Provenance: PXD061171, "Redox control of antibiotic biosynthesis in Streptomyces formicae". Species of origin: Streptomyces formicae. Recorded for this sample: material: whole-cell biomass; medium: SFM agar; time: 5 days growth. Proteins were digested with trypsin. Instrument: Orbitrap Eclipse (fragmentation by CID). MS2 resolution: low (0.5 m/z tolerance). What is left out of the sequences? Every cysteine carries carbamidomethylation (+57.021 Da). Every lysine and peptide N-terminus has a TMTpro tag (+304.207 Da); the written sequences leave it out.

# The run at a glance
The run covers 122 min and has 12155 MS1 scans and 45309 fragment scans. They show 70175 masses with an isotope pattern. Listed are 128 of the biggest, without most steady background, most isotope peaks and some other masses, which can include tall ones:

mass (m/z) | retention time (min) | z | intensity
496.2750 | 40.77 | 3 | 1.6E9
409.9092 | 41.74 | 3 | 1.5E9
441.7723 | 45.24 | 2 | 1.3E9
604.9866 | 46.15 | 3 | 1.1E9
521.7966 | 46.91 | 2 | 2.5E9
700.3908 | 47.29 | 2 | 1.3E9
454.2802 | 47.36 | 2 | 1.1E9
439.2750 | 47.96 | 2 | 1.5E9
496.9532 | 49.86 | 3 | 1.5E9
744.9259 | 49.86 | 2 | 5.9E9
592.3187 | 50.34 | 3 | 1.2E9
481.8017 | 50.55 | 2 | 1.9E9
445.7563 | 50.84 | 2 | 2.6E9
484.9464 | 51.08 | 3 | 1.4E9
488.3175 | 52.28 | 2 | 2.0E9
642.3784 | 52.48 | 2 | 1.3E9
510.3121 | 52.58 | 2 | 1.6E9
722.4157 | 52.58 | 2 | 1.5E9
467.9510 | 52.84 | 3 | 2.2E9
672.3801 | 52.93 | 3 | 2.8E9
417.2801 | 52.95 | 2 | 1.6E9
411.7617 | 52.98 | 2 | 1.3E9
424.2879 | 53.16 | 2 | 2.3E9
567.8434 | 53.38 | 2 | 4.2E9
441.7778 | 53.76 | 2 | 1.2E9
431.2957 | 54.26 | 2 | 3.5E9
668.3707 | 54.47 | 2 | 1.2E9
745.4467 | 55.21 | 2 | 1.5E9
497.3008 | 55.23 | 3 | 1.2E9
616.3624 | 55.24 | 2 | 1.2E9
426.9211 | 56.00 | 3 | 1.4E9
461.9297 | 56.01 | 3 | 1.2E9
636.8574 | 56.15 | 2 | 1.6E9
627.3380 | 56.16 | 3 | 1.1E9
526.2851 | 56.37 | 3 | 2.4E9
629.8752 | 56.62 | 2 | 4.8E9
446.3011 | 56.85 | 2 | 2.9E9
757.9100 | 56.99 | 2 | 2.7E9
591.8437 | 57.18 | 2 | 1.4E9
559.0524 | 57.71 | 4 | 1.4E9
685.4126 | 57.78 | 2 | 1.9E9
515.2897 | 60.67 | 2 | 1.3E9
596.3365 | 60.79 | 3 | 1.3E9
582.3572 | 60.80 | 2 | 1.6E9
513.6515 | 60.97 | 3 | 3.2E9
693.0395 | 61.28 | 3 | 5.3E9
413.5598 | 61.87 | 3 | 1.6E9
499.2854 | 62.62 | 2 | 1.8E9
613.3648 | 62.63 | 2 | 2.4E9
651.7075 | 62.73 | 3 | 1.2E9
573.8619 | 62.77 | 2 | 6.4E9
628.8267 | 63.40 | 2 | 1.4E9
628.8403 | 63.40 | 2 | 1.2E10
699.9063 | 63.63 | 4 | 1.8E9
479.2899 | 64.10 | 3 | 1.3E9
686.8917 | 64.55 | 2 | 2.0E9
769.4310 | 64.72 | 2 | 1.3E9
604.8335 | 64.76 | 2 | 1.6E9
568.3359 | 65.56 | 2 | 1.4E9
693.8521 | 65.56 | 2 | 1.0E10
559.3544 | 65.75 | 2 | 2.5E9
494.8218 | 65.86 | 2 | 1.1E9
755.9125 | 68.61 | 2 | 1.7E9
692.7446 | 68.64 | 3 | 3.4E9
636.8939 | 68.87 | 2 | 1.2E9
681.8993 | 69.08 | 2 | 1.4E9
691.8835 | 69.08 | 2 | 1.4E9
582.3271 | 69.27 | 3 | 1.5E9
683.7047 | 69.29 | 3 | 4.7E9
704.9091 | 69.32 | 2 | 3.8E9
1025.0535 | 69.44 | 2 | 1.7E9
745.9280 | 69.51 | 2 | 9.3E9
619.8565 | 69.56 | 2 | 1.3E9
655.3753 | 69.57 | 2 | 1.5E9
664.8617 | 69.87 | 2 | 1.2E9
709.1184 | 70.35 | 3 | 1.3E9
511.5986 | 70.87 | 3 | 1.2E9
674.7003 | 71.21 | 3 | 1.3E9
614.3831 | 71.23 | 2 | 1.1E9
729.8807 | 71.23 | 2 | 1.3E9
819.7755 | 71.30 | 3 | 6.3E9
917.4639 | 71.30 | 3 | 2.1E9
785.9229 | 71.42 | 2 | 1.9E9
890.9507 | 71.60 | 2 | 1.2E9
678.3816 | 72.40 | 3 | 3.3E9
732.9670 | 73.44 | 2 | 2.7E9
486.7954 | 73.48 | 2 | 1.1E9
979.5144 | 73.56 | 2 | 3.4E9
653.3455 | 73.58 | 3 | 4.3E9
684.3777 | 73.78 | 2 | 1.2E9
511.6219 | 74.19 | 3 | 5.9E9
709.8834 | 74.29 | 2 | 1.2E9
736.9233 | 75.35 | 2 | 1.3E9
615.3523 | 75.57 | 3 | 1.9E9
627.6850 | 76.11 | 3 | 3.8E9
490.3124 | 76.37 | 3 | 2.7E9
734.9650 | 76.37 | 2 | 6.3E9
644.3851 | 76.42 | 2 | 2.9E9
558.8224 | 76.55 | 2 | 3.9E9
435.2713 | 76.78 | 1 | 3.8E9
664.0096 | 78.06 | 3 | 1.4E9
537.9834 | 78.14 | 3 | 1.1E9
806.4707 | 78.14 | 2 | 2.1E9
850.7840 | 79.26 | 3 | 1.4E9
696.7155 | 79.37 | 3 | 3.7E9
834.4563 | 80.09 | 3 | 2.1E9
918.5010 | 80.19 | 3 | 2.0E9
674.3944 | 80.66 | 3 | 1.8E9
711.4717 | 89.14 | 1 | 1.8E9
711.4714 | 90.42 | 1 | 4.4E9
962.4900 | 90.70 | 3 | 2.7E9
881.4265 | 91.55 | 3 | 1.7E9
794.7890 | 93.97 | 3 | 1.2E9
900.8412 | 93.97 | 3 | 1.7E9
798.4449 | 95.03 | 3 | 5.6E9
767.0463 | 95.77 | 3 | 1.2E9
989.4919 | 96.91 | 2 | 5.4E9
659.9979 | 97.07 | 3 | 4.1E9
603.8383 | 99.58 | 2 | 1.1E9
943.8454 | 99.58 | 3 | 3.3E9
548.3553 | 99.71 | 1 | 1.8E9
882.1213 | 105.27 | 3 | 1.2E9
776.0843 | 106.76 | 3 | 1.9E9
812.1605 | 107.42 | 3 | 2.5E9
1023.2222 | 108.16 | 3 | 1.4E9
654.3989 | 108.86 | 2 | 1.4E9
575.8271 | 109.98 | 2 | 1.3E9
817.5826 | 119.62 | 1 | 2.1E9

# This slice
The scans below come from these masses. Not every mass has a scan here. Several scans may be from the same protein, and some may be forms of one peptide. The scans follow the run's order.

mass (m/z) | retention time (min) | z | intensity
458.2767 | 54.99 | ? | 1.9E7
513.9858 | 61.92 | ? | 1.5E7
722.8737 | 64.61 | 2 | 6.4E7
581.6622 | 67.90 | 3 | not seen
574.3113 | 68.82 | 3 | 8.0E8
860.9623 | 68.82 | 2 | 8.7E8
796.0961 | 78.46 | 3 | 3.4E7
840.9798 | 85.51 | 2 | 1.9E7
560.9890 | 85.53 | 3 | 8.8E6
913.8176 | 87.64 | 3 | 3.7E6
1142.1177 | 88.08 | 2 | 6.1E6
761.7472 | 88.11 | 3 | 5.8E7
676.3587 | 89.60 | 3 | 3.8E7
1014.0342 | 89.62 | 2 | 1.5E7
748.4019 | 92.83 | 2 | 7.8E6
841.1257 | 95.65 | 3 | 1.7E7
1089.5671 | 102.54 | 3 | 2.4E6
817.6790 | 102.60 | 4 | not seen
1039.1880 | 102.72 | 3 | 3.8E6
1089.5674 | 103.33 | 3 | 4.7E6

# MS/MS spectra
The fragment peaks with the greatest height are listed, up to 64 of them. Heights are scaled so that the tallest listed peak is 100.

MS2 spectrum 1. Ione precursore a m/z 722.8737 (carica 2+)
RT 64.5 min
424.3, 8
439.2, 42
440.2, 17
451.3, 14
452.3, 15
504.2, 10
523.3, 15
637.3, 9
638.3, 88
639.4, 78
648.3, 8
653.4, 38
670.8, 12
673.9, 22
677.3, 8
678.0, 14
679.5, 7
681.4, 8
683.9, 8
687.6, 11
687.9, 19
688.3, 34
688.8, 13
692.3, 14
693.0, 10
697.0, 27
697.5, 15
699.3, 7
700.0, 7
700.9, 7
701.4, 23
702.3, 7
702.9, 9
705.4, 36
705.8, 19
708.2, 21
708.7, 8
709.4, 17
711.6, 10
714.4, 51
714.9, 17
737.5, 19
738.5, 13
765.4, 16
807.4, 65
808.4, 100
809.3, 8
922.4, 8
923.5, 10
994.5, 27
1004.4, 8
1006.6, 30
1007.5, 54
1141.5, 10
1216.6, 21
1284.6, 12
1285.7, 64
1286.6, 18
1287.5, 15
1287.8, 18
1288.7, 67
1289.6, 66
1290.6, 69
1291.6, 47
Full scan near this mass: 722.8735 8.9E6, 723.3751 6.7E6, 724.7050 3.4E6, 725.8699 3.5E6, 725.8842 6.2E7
What each peak is: 638.3: b3 | 807.4: y7 | 439.2: y3 | 1006.6: b7 | 708.2: y6 | 737.5: b4 | 440.2: y3 M+1 | 523.3: b2 | 452.3: b1 | 1141.5: a8 | 424.3: a1 | 922.4: y8
Best hit: FADVPGDYTR
Estimated probability: 99%

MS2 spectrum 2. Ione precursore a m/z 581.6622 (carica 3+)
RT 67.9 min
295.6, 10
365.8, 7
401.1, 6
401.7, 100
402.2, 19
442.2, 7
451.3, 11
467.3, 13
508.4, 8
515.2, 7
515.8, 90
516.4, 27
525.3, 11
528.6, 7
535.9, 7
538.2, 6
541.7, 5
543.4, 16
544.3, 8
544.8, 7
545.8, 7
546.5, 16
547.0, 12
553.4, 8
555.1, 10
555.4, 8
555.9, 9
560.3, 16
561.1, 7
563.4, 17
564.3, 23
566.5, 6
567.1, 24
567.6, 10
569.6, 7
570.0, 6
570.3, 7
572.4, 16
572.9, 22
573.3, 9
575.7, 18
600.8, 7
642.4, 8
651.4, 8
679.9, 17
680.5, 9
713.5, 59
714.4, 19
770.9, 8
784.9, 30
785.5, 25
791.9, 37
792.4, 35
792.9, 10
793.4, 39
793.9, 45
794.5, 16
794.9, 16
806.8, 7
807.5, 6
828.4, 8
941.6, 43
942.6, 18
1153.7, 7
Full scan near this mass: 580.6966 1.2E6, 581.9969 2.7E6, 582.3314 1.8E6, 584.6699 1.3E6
What each peak is: 401.7: b4 2+ | 515.8: b6 2+ | 713.5: y7 | 941.6: y9 | 784.9: b12 2+ | 714.4: y7 M+1 | 942.6: y9 M+1 | 575.7: prec-H2O 3+ | 679.9: b10 2+ | 543.4: y5 | 572.4: b2-H2O | 525.3: y5-H2O | 295.6: b2 2+ | 828.4: y8 | 651.4: b9 2+ | 442.2: y4 | 1153.7: y11 | 600.8: b8 2+
Best hit: REPDLDGLTGPLR
Estimated probability: 99%

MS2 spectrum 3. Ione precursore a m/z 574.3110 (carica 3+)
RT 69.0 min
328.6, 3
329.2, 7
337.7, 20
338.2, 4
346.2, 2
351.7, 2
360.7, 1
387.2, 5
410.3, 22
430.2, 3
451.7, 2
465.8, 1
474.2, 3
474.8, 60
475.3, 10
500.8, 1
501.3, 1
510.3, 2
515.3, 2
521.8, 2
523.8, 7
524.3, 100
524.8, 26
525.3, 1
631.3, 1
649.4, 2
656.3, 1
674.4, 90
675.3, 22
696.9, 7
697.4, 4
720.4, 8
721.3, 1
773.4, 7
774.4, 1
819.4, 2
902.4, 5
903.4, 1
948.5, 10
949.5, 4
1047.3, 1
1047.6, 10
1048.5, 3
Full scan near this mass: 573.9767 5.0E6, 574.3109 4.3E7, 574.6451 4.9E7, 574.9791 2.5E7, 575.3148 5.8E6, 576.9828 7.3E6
What each peak is: 524.3: b8 2+ | 674.4: y6 | 474.8: b7 2+ | 410.3: b6 2+ | 675.3: y6 M+1 | 337.7: y6 2+ | 948.5: b7 | 1047.6: b8 | 720.4: b5 | 773.4: y7 | 329.2: y3 | 696.9: b11 2+ | 902.4: y8 | 387.2: y7 2+ | 949.5: b7 M+1 | 430.2: y4 | 1048.5: b8 M+1 | 515.3: b8-H2O 2+ | 649.4: b4 | 819.4: b6 | 721.3: b5 M+1 | 903.4: y8 M+1 | 774.4: y7 M+1
Best hit: DAGTAVEVPFTPGR
Estimated probability: 99%

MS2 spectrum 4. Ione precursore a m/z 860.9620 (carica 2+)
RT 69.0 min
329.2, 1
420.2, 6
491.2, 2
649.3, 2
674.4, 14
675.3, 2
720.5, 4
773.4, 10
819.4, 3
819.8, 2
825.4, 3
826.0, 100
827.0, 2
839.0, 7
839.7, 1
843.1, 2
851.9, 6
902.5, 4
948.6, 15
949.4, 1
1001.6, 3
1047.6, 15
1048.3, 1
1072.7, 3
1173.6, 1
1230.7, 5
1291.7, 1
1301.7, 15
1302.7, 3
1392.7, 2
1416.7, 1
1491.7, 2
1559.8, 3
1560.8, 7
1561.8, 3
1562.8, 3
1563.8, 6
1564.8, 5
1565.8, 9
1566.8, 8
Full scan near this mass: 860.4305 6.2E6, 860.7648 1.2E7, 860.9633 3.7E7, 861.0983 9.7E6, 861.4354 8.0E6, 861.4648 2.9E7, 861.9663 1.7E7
Same neutral mass as scan 3, at another charge and at about the same time. Recurring here: scan 3's b5, b6, b7, b8, y3, y6, y7 and y8.
What each peak is: 1301.7: y13 | 1047.6: b8 | 948.6: b7 | 674.4: y6 | 773.4: y7 | 851.9: prec-H2O 2+ | 420.2: b1 | 1230.7: y12 | 720.5: b5 | 902.5: y8 | 819.4: b6 | 1072.7: y10 | 1302.7: y13 M+1 | 1001.6: y9 | 1392.7: b11 | 491.2: b2 | 675.3: y6 M+1 | 949.4: b7 M+1 | 329.2: y3 | 1291.7: b10
Best hit: DAGTAVEVPFTPGR
Estimated probability: 99%

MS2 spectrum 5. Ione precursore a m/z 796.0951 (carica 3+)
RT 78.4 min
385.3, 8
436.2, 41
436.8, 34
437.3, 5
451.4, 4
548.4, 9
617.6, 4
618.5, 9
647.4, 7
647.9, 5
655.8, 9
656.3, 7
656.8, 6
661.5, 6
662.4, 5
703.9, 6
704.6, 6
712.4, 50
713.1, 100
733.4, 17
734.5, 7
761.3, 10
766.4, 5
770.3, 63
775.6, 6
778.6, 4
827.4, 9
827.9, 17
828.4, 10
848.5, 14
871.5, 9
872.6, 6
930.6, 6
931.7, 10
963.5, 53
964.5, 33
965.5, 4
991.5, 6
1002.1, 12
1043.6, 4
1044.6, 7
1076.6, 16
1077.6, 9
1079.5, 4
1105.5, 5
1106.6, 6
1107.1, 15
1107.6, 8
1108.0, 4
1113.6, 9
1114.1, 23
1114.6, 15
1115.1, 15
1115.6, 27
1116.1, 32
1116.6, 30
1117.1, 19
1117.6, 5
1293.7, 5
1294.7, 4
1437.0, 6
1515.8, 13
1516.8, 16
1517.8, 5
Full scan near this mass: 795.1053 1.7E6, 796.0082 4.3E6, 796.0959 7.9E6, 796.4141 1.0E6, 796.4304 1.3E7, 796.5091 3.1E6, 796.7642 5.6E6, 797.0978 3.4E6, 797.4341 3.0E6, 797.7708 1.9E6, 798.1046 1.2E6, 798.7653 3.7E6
What each peak is: 770.3: y13 2+ | 963.5: b6 | 712.4: y12 2+ | 436.2: y7 2+ | 964.5: b6 M+1 | 827.9: y14 2+ | 733.4: b4 | 1076.6: b7 | 1107.1: b17 2+ | 848.5: b5 | 1515.8: b11 | 1077.6: b7 M+1 | 655.8: y11 2+ | 871.5: y7 | 618.5: b3 | 385.3: y3 | 734.5: b4 M+1 | 991.5: y17 2+ | 872.6: y7 M+1 | 1293.7: y11-NH3 | 1294.7: y11-NH3 M+1
Best hit: TLVDDDIPLNDGCLRPLR
Estimated probability: 99%

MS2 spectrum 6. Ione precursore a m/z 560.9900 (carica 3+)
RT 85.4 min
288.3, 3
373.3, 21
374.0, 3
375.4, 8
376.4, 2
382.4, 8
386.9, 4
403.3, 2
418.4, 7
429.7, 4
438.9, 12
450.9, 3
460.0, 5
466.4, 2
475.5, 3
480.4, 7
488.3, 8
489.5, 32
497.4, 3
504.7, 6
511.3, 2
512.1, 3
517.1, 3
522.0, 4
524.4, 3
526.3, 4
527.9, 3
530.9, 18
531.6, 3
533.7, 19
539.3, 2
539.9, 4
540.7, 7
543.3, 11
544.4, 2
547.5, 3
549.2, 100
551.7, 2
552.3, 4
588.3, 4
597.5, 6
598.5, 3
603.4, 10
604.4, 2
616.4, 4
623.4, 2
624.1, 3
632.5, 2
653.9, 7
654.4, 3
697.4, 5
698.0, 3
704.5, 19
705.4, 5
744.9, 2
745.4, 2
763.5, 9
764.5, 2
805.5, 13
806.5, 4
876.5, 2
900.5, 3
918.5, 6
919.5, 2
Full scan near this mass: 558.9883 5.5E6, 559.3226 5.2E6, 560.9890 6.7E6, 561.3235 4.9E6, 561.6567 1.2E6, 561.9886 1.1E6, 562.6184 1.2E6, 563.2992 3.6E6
What each peak is: 489.5: b6 2+ | 533.7: y9 2+ | 704.5: y6 | 530.9: b7-H2O 2+ | 805.5: y7 | 438.9: b5 2+ | 603.4: y5 | 763.5: b4 | 382.4: b4 2+ | 488.3: y4 | 418.4: b1 | 918.5: y8 | 705.4: y6 M+1 | 616.4: b3 | 806.5: y7 M+1 | 288.3: y2 | 497.4: b2-H2O | 604.4: y5 M+1 | 919.5: y8 M+1 | 632.5: y11 2+ | 876.5: b5 | 403.3: y7 2+ | 764.5: b4 M+1
Best hit: LPTM[Oxidation]LTTDLSLR
Estimated probability: 99%

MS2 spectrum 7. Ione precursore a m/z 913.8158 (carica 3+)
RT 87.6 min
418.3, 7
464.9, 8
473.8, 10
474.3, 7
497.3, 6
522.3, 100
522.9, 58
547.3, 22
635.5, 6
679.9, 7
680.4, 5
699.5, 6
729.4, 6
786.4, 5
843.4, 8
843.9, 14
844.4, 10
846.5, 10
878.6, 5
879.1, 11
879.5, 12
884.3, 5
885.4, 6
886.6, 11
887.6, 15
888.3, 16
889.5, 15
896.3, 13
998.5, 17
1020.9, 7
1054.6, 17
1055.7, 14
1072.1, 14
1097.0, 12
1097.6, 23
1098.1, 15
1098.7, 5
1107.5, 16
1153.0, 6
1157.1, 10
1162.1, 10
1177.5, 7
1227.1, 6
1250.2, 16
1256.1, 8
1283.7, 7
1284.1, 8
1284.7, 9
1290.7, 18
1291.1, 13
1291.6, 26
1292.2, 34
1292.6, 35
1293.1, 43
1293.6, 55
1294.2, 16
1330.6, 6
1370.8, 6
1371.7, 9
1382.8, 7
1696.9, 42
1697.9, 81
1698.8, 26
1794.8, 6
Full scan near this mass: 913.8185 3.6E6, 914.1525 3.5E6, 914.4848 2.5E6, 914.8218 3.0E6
What each peak is: 522.3: b6 2+ | 1696.9: y14 | 547.3: b2 | 1054.6: y9 | 1055.7: y9 M+1 | 843.9: b11 2+ | 1097.0: y18 2+ | 1162.1: y19 2+ | 464.9: b5 2+ | 679.9: b8 2+ | 418.3: b1 | 1020.9: b14 2+ | 1177.5: b17 2+ | 699.5: y6 | 1794.8: y15-NH3 | 1227.1: b18 2+ | 729.4: b9 2+ | 497.3: y4-H2O | 786.4: b10 2+
Best hit: LEPQRN[Deamidated]WEVNNPEELAQVLR
Estimated probability: 85%
Other possibilities: LEPQRNWEVN[Deamidated]NPEELAQVLR (5%)
Too few site-determining ions to place the modification firmly.

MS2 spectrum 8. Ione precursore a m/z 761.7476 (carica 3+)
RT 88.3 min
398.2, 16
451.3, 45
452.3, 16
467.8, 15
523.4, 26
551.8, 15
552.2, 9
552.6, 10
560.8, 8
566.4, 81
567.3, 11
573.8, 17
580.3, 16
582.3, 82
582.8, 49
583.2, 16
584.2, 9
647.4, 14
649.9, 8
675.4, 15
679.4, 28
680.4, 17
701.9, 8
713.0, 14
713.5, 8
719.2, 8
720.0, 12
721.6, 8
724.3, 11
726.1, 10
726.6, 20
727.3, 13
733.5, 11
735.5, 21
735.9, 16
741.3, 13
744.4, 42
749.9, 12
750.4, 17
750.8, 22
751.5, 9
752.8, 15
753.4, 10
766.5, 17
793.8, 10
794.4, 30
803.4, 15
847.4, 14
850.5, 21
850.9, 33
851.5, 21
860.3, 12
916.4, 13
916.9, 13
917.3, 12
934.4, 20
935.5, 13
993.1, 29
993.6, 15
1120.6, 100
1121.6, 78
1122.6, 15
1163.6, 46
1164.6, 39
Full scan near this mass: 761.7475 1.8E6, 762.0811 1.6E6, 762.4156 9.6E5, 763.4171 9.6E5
What each peak is: 1120.6: b7 | 582.3: y8 2+ | 566.4: y2 | 1121.6: b7 M+1 | 1163.6: y8 | 451.3: y1 | 1164.6: y8 M+1 | 679.4: y3 | 523.4: b2 | 850.5: b13-H2O 2+ | 766.5: y4 | 675.4: y9 2+ | 916.4: y14 2+ or b6-H2O | 733.5: b4 | 567.3: y2 M+1 | 724.3: b10 2+ | 560.8: b7 2+
Best hit: FAPLNSWPDNASLDK
Estimated probability: 99%

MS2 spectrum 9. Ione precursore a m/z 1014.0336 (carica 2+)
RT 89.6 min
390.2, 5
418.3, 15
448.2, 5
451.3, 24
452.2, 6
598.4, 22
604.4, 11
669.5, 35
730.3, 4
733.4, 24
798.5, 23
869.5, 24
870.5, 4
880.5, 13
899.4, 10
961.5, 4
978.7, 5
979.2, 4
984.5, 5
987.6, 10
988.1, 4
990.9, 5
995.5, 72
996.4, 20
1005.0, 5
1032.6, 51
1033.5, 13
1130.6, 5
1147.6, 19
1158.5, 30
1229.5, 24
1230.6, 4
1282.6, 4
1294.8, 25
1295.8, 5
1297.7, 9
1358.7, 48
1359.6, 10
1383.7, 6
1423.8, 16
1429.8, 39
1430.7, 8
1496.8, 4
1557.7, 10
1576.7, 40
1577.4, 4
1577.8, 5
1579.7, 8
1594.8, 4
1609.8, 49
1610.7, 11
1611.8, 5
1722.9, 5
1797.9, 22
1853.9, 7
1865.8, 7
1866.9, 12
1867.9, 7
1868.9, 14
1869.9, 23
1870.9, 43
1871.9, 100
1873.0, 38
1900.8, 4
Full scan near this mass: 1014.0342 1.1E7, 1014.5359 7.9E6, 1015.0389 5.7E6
What each peak is: 995.5: b6 | 1032.6: y6 | 1609.8: y11 | 1358.7: b9 | 1576.7: b11 | 1429.8: b10 | 669.5: y3 | 1158.5: b7 | 1294.8: y8 | 1229.5: b8 | 869.5: y5 | 451.3: y1 | 733.4: b4 | 798.5: y4 | 598.4: y2 | 996.4: b6 M+1 | 1147.6: y7 | 1423.8: y9 | 418.3: b1 | 1033.5: y6 M+1 | 880.5: b5 | 1610.7: y11 M+1 | 604.4: b3 | 1359.6: b9 M+1 | 1430.7: b10 M+1 | 452.2: y1 M+1 | 1005.0: prec-H2O 2+ | 1295.8: y8 M+1 | 390.2: a1 | 1230.6: b8 M+1 | 870.5: y5 M+1
Best hit: LGEEFDYAEAFK
Estimated probability: 99%

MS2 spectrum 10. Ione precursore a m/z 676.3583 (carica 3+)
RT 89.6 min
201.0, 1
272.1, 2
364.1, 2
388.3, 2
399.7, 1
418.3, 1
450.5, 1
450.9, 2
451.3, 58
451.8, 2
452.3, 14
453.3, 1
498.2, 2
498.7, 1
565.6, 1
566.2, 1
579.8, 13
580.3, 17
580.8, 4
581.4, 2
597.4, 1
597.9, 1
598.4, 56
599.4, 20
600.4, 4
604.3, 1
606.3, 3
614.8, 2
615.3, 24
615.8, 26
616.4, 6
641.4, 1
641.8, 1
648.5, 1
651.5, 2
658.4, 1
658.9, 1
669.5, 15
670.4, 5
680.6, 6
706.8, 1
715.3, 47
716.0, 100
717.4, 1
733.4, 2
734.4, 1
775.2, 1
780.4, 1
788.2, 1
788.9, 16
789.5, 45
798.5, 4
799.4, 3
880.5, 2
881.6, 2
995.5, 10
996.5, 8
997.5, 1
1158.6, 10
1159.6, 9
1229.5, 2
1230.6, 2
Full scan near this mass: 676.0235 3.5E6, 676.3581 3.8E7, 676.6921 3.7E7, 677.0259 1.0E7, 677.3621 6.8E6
The same neutral mass as scan 9, in a different charge state and at about the same time. Shared peaks include that scan's b5, b6, b7, b8, y1, y2, y3 and y4.
What each peak is: 451.3: y1 | 598.4: y2 | 715.3: b10 2+ | 615.3: b8 2+ | 599.4: y2 M+1 | 788.9: b11 2+ | 669.5: y3 | 579.8: b7 2+ | 995.5: b6 | 1158.6: b7 | 1159.6: b7 M+1 | 996.5: b6 M+1 | 670.4: y3 M+1 | 798.5: y4 | 606.3: b8-H2O 2+ | 880.5: b5 | 1229.5: b8 | 1230.6: b8 M+1
Best hit: LGEEFDYAEAFK
Estimated probability: 99%

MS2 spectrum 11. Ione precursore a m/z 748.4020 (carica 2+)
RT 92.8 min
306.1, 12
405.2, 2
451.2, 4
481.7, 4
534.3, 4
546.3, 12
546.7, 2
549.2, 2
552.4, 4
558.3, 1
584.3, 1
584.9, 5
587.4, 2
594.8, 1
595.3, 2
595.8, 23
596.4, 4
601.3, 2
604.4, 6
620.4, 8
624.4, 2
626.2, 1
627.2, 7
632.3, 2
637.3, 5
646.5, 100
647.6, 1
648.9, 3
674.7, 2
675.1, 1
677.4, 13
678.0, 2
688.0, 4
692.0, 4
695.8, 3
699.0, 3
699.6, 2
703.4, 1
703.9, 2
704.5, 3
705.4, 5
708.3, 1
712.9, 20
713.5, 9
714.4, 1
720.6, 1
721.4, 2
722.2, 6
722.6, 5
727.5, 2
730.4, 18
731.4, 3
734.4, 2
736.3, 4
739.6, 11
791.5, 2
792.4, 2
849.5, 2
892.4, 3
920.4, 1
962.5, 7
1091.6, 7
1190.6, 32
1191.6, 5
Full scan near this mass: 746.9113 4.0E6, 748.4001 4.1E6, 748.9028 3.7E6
What each peak is: 1190.6: b9 | 677.4: a4 | 306.1: y2 | 739.6: prec-H2O 2+ | 1091.6: b8 | 962.5: b7 | 604.4: b3 | 1191.6: b9 M+1 | 705.4: b4 | 534.3: y4 | 704.5: y6 | 892.4: y8 | 792.4: b5 | 791.5: y7 | 405.2: y3 | 849.5: b6
Best hit: DAITSGLEVTW
Estimated probability: 99%

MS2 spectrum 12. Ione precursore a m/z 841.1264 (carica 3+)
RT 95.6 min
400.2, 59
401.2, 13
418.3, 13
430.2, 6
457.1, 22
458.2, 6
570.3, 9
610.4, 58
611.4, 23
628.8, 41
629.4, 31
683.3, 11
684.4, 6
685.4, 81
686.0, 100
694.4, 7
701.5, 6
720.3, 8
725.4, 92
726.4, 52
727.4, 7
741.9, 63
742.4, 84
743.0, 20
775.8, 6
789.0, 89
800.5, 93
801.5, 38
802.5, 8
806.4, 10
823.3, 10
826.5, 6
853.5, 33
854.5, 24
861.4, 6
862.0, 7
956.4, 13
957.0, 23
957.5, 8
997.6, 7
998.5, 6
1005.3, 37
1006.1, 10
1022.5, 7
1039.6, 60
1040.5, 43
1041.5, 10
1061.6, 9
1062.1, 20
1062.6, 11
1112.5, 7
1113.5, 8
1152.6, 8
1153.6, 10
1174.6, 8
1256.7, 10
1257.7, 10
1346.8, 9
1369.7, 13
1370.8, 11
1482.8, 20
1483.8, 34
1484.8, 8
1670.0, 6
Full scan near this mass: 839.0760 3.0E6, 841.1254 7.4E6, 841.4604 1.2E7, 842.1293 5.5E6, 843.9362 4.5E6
What each peak is: 800.5: b5 | 725.4: y6 | 685.4: b10 2+ | 741.9: b11 2+ | 1039.6: y8 | 400.2: y3 | 610.4: y5 | 726.4: y6 M+1 | 1040.5: y8 M+1 | 628.8: b9 2+ | 801.5: b5 M+1 | 1005.3: b15 2+ | 853.5: y7 | 611.4: y5 M+1 | 1062.1: b16 2+ | 1482.8: b11 | 956.4: b14 2+ | 418.3: b1 | 401.2: y3 M+1 | 1369.7: b10 | 1370.8: b10 M+1 | 683.3: b4-H2O | 1256.7: b9 | 1152.6: y9 | 1022.5: y8-NH3 | 701.5: b4 | 861.4: y14 2+
Best hit: LGPEVPTEELLWQDPLPQR
Estimated probability: 99%

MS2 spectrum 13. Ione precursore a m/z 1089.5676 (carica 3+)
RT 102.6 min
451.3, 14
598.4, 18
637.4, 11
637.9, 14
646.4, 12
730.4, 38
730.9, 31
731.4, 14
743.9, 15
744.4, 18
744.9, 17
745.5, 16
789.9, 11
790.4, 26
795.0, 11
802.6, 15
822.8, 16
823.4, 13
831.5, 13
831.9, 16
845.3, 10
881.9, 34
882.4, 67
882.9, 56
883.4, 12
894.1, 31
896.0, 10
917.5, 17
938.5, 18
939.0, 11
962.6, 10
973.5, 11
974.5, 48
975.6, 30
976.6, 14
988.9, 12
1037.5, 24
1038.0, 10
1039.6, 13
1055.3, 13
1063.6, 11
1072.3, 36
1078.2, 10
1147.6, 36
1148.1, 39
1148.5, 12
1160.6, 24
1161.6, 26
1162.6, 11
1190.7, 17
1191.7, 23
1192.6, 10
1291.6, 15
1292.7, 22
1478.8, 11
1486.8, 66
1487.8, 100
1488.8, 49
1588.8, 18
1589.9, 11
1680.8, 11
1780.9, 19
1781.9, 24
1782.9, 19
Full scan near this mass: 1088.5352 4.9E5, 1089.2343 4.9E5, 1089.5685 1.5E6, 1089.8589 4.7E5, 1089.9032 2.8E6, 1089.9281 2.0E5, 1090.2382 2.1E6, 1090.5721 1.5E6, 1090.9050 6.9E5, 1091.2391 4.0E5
What each peak is: 1486.8: y10 | 974.5: y6 | 1147.6: b18 2+ | 881.9: b14-H2O 2+ | 975.6: y6 M+1 | 790.4: b12 2+ | 1781.9: b14 M+1 | 1160.6: y7 | 1780.9: b14 | 598.4: y2 | 1190.7: b9 | 917.5: y5 | 743.9: y10 2+ | 1291.6: b10 | 802.6: y4 | 451.3: y1 | 831.5: b6-H2O or b13-H2O 2+ | 988.9: y14 2+ | 1063.6: a8 | 962.6: b7 | 845.3: y12 2+
Best hit: DAITSGLEVTWTTTPTQWGN[Deamidated]GFFK
Estimated probability: 98%

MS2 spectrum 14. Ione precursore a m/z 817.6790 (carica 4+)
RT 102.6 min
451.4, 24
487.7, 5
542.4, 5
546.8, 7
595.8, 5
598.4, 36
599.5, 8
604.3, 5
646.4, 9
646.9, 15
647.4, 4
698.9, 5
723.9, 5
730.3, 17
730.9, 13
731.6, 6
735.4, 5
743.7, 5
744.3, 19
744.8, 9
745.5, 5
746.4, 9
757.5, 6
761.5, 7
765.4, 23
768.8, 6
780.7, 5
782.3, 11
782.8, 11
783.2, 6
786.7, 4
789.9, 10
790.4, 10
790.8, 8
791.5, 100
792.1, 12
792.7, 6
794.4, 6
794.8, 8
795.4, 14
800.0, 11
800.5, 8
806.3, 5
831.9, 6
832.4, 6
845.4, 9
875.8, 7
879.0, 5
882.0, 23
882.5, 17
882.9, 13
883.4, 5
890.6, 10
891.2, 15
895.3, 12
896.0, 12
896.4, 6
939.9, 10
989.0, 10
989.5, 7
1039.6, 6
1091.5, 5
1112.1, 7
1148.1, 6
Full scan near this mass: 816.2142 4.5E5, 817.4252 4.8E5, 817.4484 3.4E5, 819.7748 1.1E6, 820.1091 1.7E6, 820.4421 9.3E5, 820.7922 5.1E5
What each peak is: 598.4: y2 | 451.4: y1 | 882.0: b14-H2O 2+ | 891.2: b14 2+ | 896.0: y13 2+ | 790.4: b12 2+ | 939.9: b15 2+ | 989.0: y14 2+ | 845.4: y12 2+ | 599.5: y2 M+1 | 745.5: y3 | 604.3: b3 | 1091.5: b8
Best hit: DAITSGLEVTWTTTPTQWGN[Deamidated]GFFK picked at isotope +1
Estimated probability: 85%

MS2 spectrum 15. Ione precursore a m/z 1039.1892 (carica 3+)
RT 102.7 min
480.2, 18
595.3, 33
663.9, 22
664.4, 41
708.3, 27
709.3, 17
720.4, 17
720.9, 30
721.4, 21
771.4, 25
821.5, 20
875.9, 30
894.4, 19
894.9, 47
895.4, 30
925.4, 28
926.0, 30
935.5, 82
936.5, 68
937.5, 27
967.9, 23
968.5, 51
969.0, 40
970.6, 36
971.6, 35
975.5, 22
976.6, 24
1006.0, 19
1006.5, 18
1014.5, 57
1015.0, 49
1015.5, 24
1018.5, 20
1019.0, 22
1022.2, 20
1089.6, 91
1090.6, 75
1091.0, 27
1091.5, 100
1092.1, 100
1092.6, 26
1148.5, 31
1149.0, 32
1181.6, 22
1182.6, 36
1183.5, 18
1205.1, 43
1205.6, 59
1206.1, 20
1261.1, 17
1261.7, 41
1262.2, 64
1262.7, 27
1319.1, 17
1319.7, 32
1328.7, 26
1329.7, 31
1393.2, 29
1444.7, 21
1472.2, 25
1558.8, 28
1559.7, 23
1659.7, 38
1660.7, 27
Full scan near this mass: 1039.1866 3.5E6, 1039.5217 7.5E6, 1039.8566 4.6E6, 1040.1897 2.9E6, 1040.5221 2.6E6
What each peak is: 1091.5: b17 2+ | 1089.6: b7 | 935.5: y8 | 1090.6: b7 M+1 | 968.5: b15 2+ | 894.9: b14 2+ | 1205.1: b19 2+ | 595.3: y5 | 1148.5: b18 2+ | 1558.8: b12 | 708.3: y6 | 1328.7: y11 | 1559.7: b12 M+1 | 975.5: b6 | 1181.6: y10 | 821.5: y7 | 480.2: y4 | 1319.1: b21 2+ | 1261.1: b20 2+
Best hit: HGVFTENPGTLTNDFFVNLLDM[Oxidation]GTR
Estimated probability: 90%

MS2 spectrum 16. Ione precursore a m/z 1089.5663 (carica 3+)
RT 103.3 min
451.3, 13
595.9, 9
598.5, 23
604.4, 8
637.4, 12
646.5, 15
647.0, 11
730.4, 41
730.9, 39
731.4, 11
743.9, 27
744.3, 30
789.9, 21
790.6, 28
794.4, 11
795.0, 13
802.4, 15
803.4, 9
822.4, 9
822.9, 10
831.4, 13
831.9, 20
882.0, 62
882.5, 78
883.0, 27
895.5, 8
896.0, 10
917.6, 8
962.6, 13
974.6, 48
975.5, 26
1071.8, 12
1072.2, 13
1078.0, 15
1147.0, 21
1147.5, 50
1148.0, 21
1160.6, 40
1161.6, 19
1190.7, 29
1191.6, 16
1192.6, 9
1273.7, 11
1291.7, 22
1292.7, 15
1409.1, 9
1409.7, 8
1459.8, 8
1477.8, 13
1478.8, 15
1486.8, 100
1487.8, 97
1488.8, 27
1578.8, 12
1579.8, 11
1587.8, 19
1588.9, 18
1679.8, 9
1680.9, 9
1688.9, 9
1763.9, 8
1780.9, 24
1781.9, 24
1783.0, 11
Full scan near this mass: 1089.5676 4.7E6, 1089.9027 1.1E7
The same precursor as scan 13. Recurring here: scan 13's y1, y2, y4, y5, y6, y7, y10 and y10 2+.
What each peak is: 1486.8: y10 | 1487.8: y10 M+1 | 882.5: b14-H2O 2+ | 1147.5: b18 2+ | 974.6: y6 | 1160.6: y7 | 744.3: y10 2+ | 1190.7: b9 | 975.5: y6 M+1 | 1780.9: b14 | 1781.9: b14 M+1 | 598.5: y2 | 1291.7: b10 | 789.9: b12 2+ | 1161.6: y7 M+1 | 1587.8: y11 | 1588.9: y11 M+1 | 1191.6: b9 M+1 | 802.4: y4 | 1478.8: b11 M+1 | 1292.7: b10 M+1 | 1477.8: b11 | 451.3: y1 | 962.6: b7 | 831.4: b6-H2O or b13-H2O 2+ | 1578.8: b12 | 794.4: y11 2+ | 1273.7: b10-H2O | 1579.8: b12 M+1 | 803.4: y4 M+1 | 1688.9: y12 | 1679.8: b13 | 1680.9: b13 M+1 | 604.4: b3 | 917.6: y5 | 1459.8: b11-H2O | 895.5: y13 2+
Best hit: DAITSGLEVTWTTTPTQWGN[Deamidated]GFFK
Estimated probability: 95%

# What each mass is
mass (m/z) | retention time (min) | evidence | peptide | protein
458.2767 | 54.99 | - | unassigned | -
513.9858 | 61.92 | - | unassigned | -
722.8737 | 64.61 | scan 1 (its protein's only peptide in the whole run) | FADVPGDYTR | Acetyl-coenzyme A synthetase (A0A291QII7) (rests on one peptide)
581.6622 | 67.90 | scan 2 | REPDLDGLTGPLR | 5-oxoprolinase (A0A291Q354)
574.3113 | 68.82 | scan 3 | DAGTAVEVPFTPGR | katG
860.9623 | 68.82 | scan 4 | DAGTAVEVPFTPGR | katG
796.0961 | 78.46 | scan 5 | TLVDDDIPLNDGCLRPLR | 5-oxoprolinase (A0A291Q354)
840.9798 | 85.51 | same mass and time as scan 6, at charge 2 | LPTM[Oxidation]LTTDLSLR | katG
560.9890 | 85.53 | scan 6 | LPTM[Oxidation]LTTDLSLR | katG
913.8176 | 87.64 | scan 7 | LEPQRN[Deamidated]WEVNNPEELAQVLR (site uncertain) | katG
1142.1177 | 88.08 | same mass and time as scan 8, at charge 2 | FAPLNSWPDNASLDK | katG
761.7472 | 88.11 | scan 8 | FAPLNSWPDNASLDK | katG
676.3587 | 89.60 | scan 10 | LGEEFDYAEAFK | katG
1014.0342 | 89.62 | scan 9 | LGEEFDYAEAFK | katG
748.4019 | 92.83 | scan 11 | DAITSGLEVTW | katG
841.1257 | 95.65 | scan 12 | LGPEVPTEELLWQDPLPQR | katG
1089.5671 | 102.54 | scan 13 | DAITSGLEVTWTTTPTQWGN[Deamidated]GFFK | katG
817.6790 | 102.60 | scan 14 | DAITSGLEVTWTTTPTQWGN[Deamidated]GFFK picked at isotope +1 | katG
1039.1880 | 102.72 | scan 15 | HGVFTENPGTLTNDFFVNLLDM[Oxidation]GTR | katG
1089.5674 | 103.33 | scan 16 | DAITSGLEVTWTTTPTQWGN[Deamidated]GFFK | katG

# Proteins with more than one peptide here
- Scans 2 and 5: 2 peptides of 5-oxoprolinase (KY5_1131c, A0A291Q354). These scans cover residues 147-159 and 996-1013 of its 1228 residues.
- Scans 3, 4, 6, 7, 8, 9, 10, 11, 12, 13, 14, 15 and 16: 9 peptides of Catalase-peroxidase (katG, A0A291Q0V3). These scans cover residues 59-70, 130-144, 313-336, 375-386, 428-446, 500-519, 556-569 and 641-665 of its 739 residues.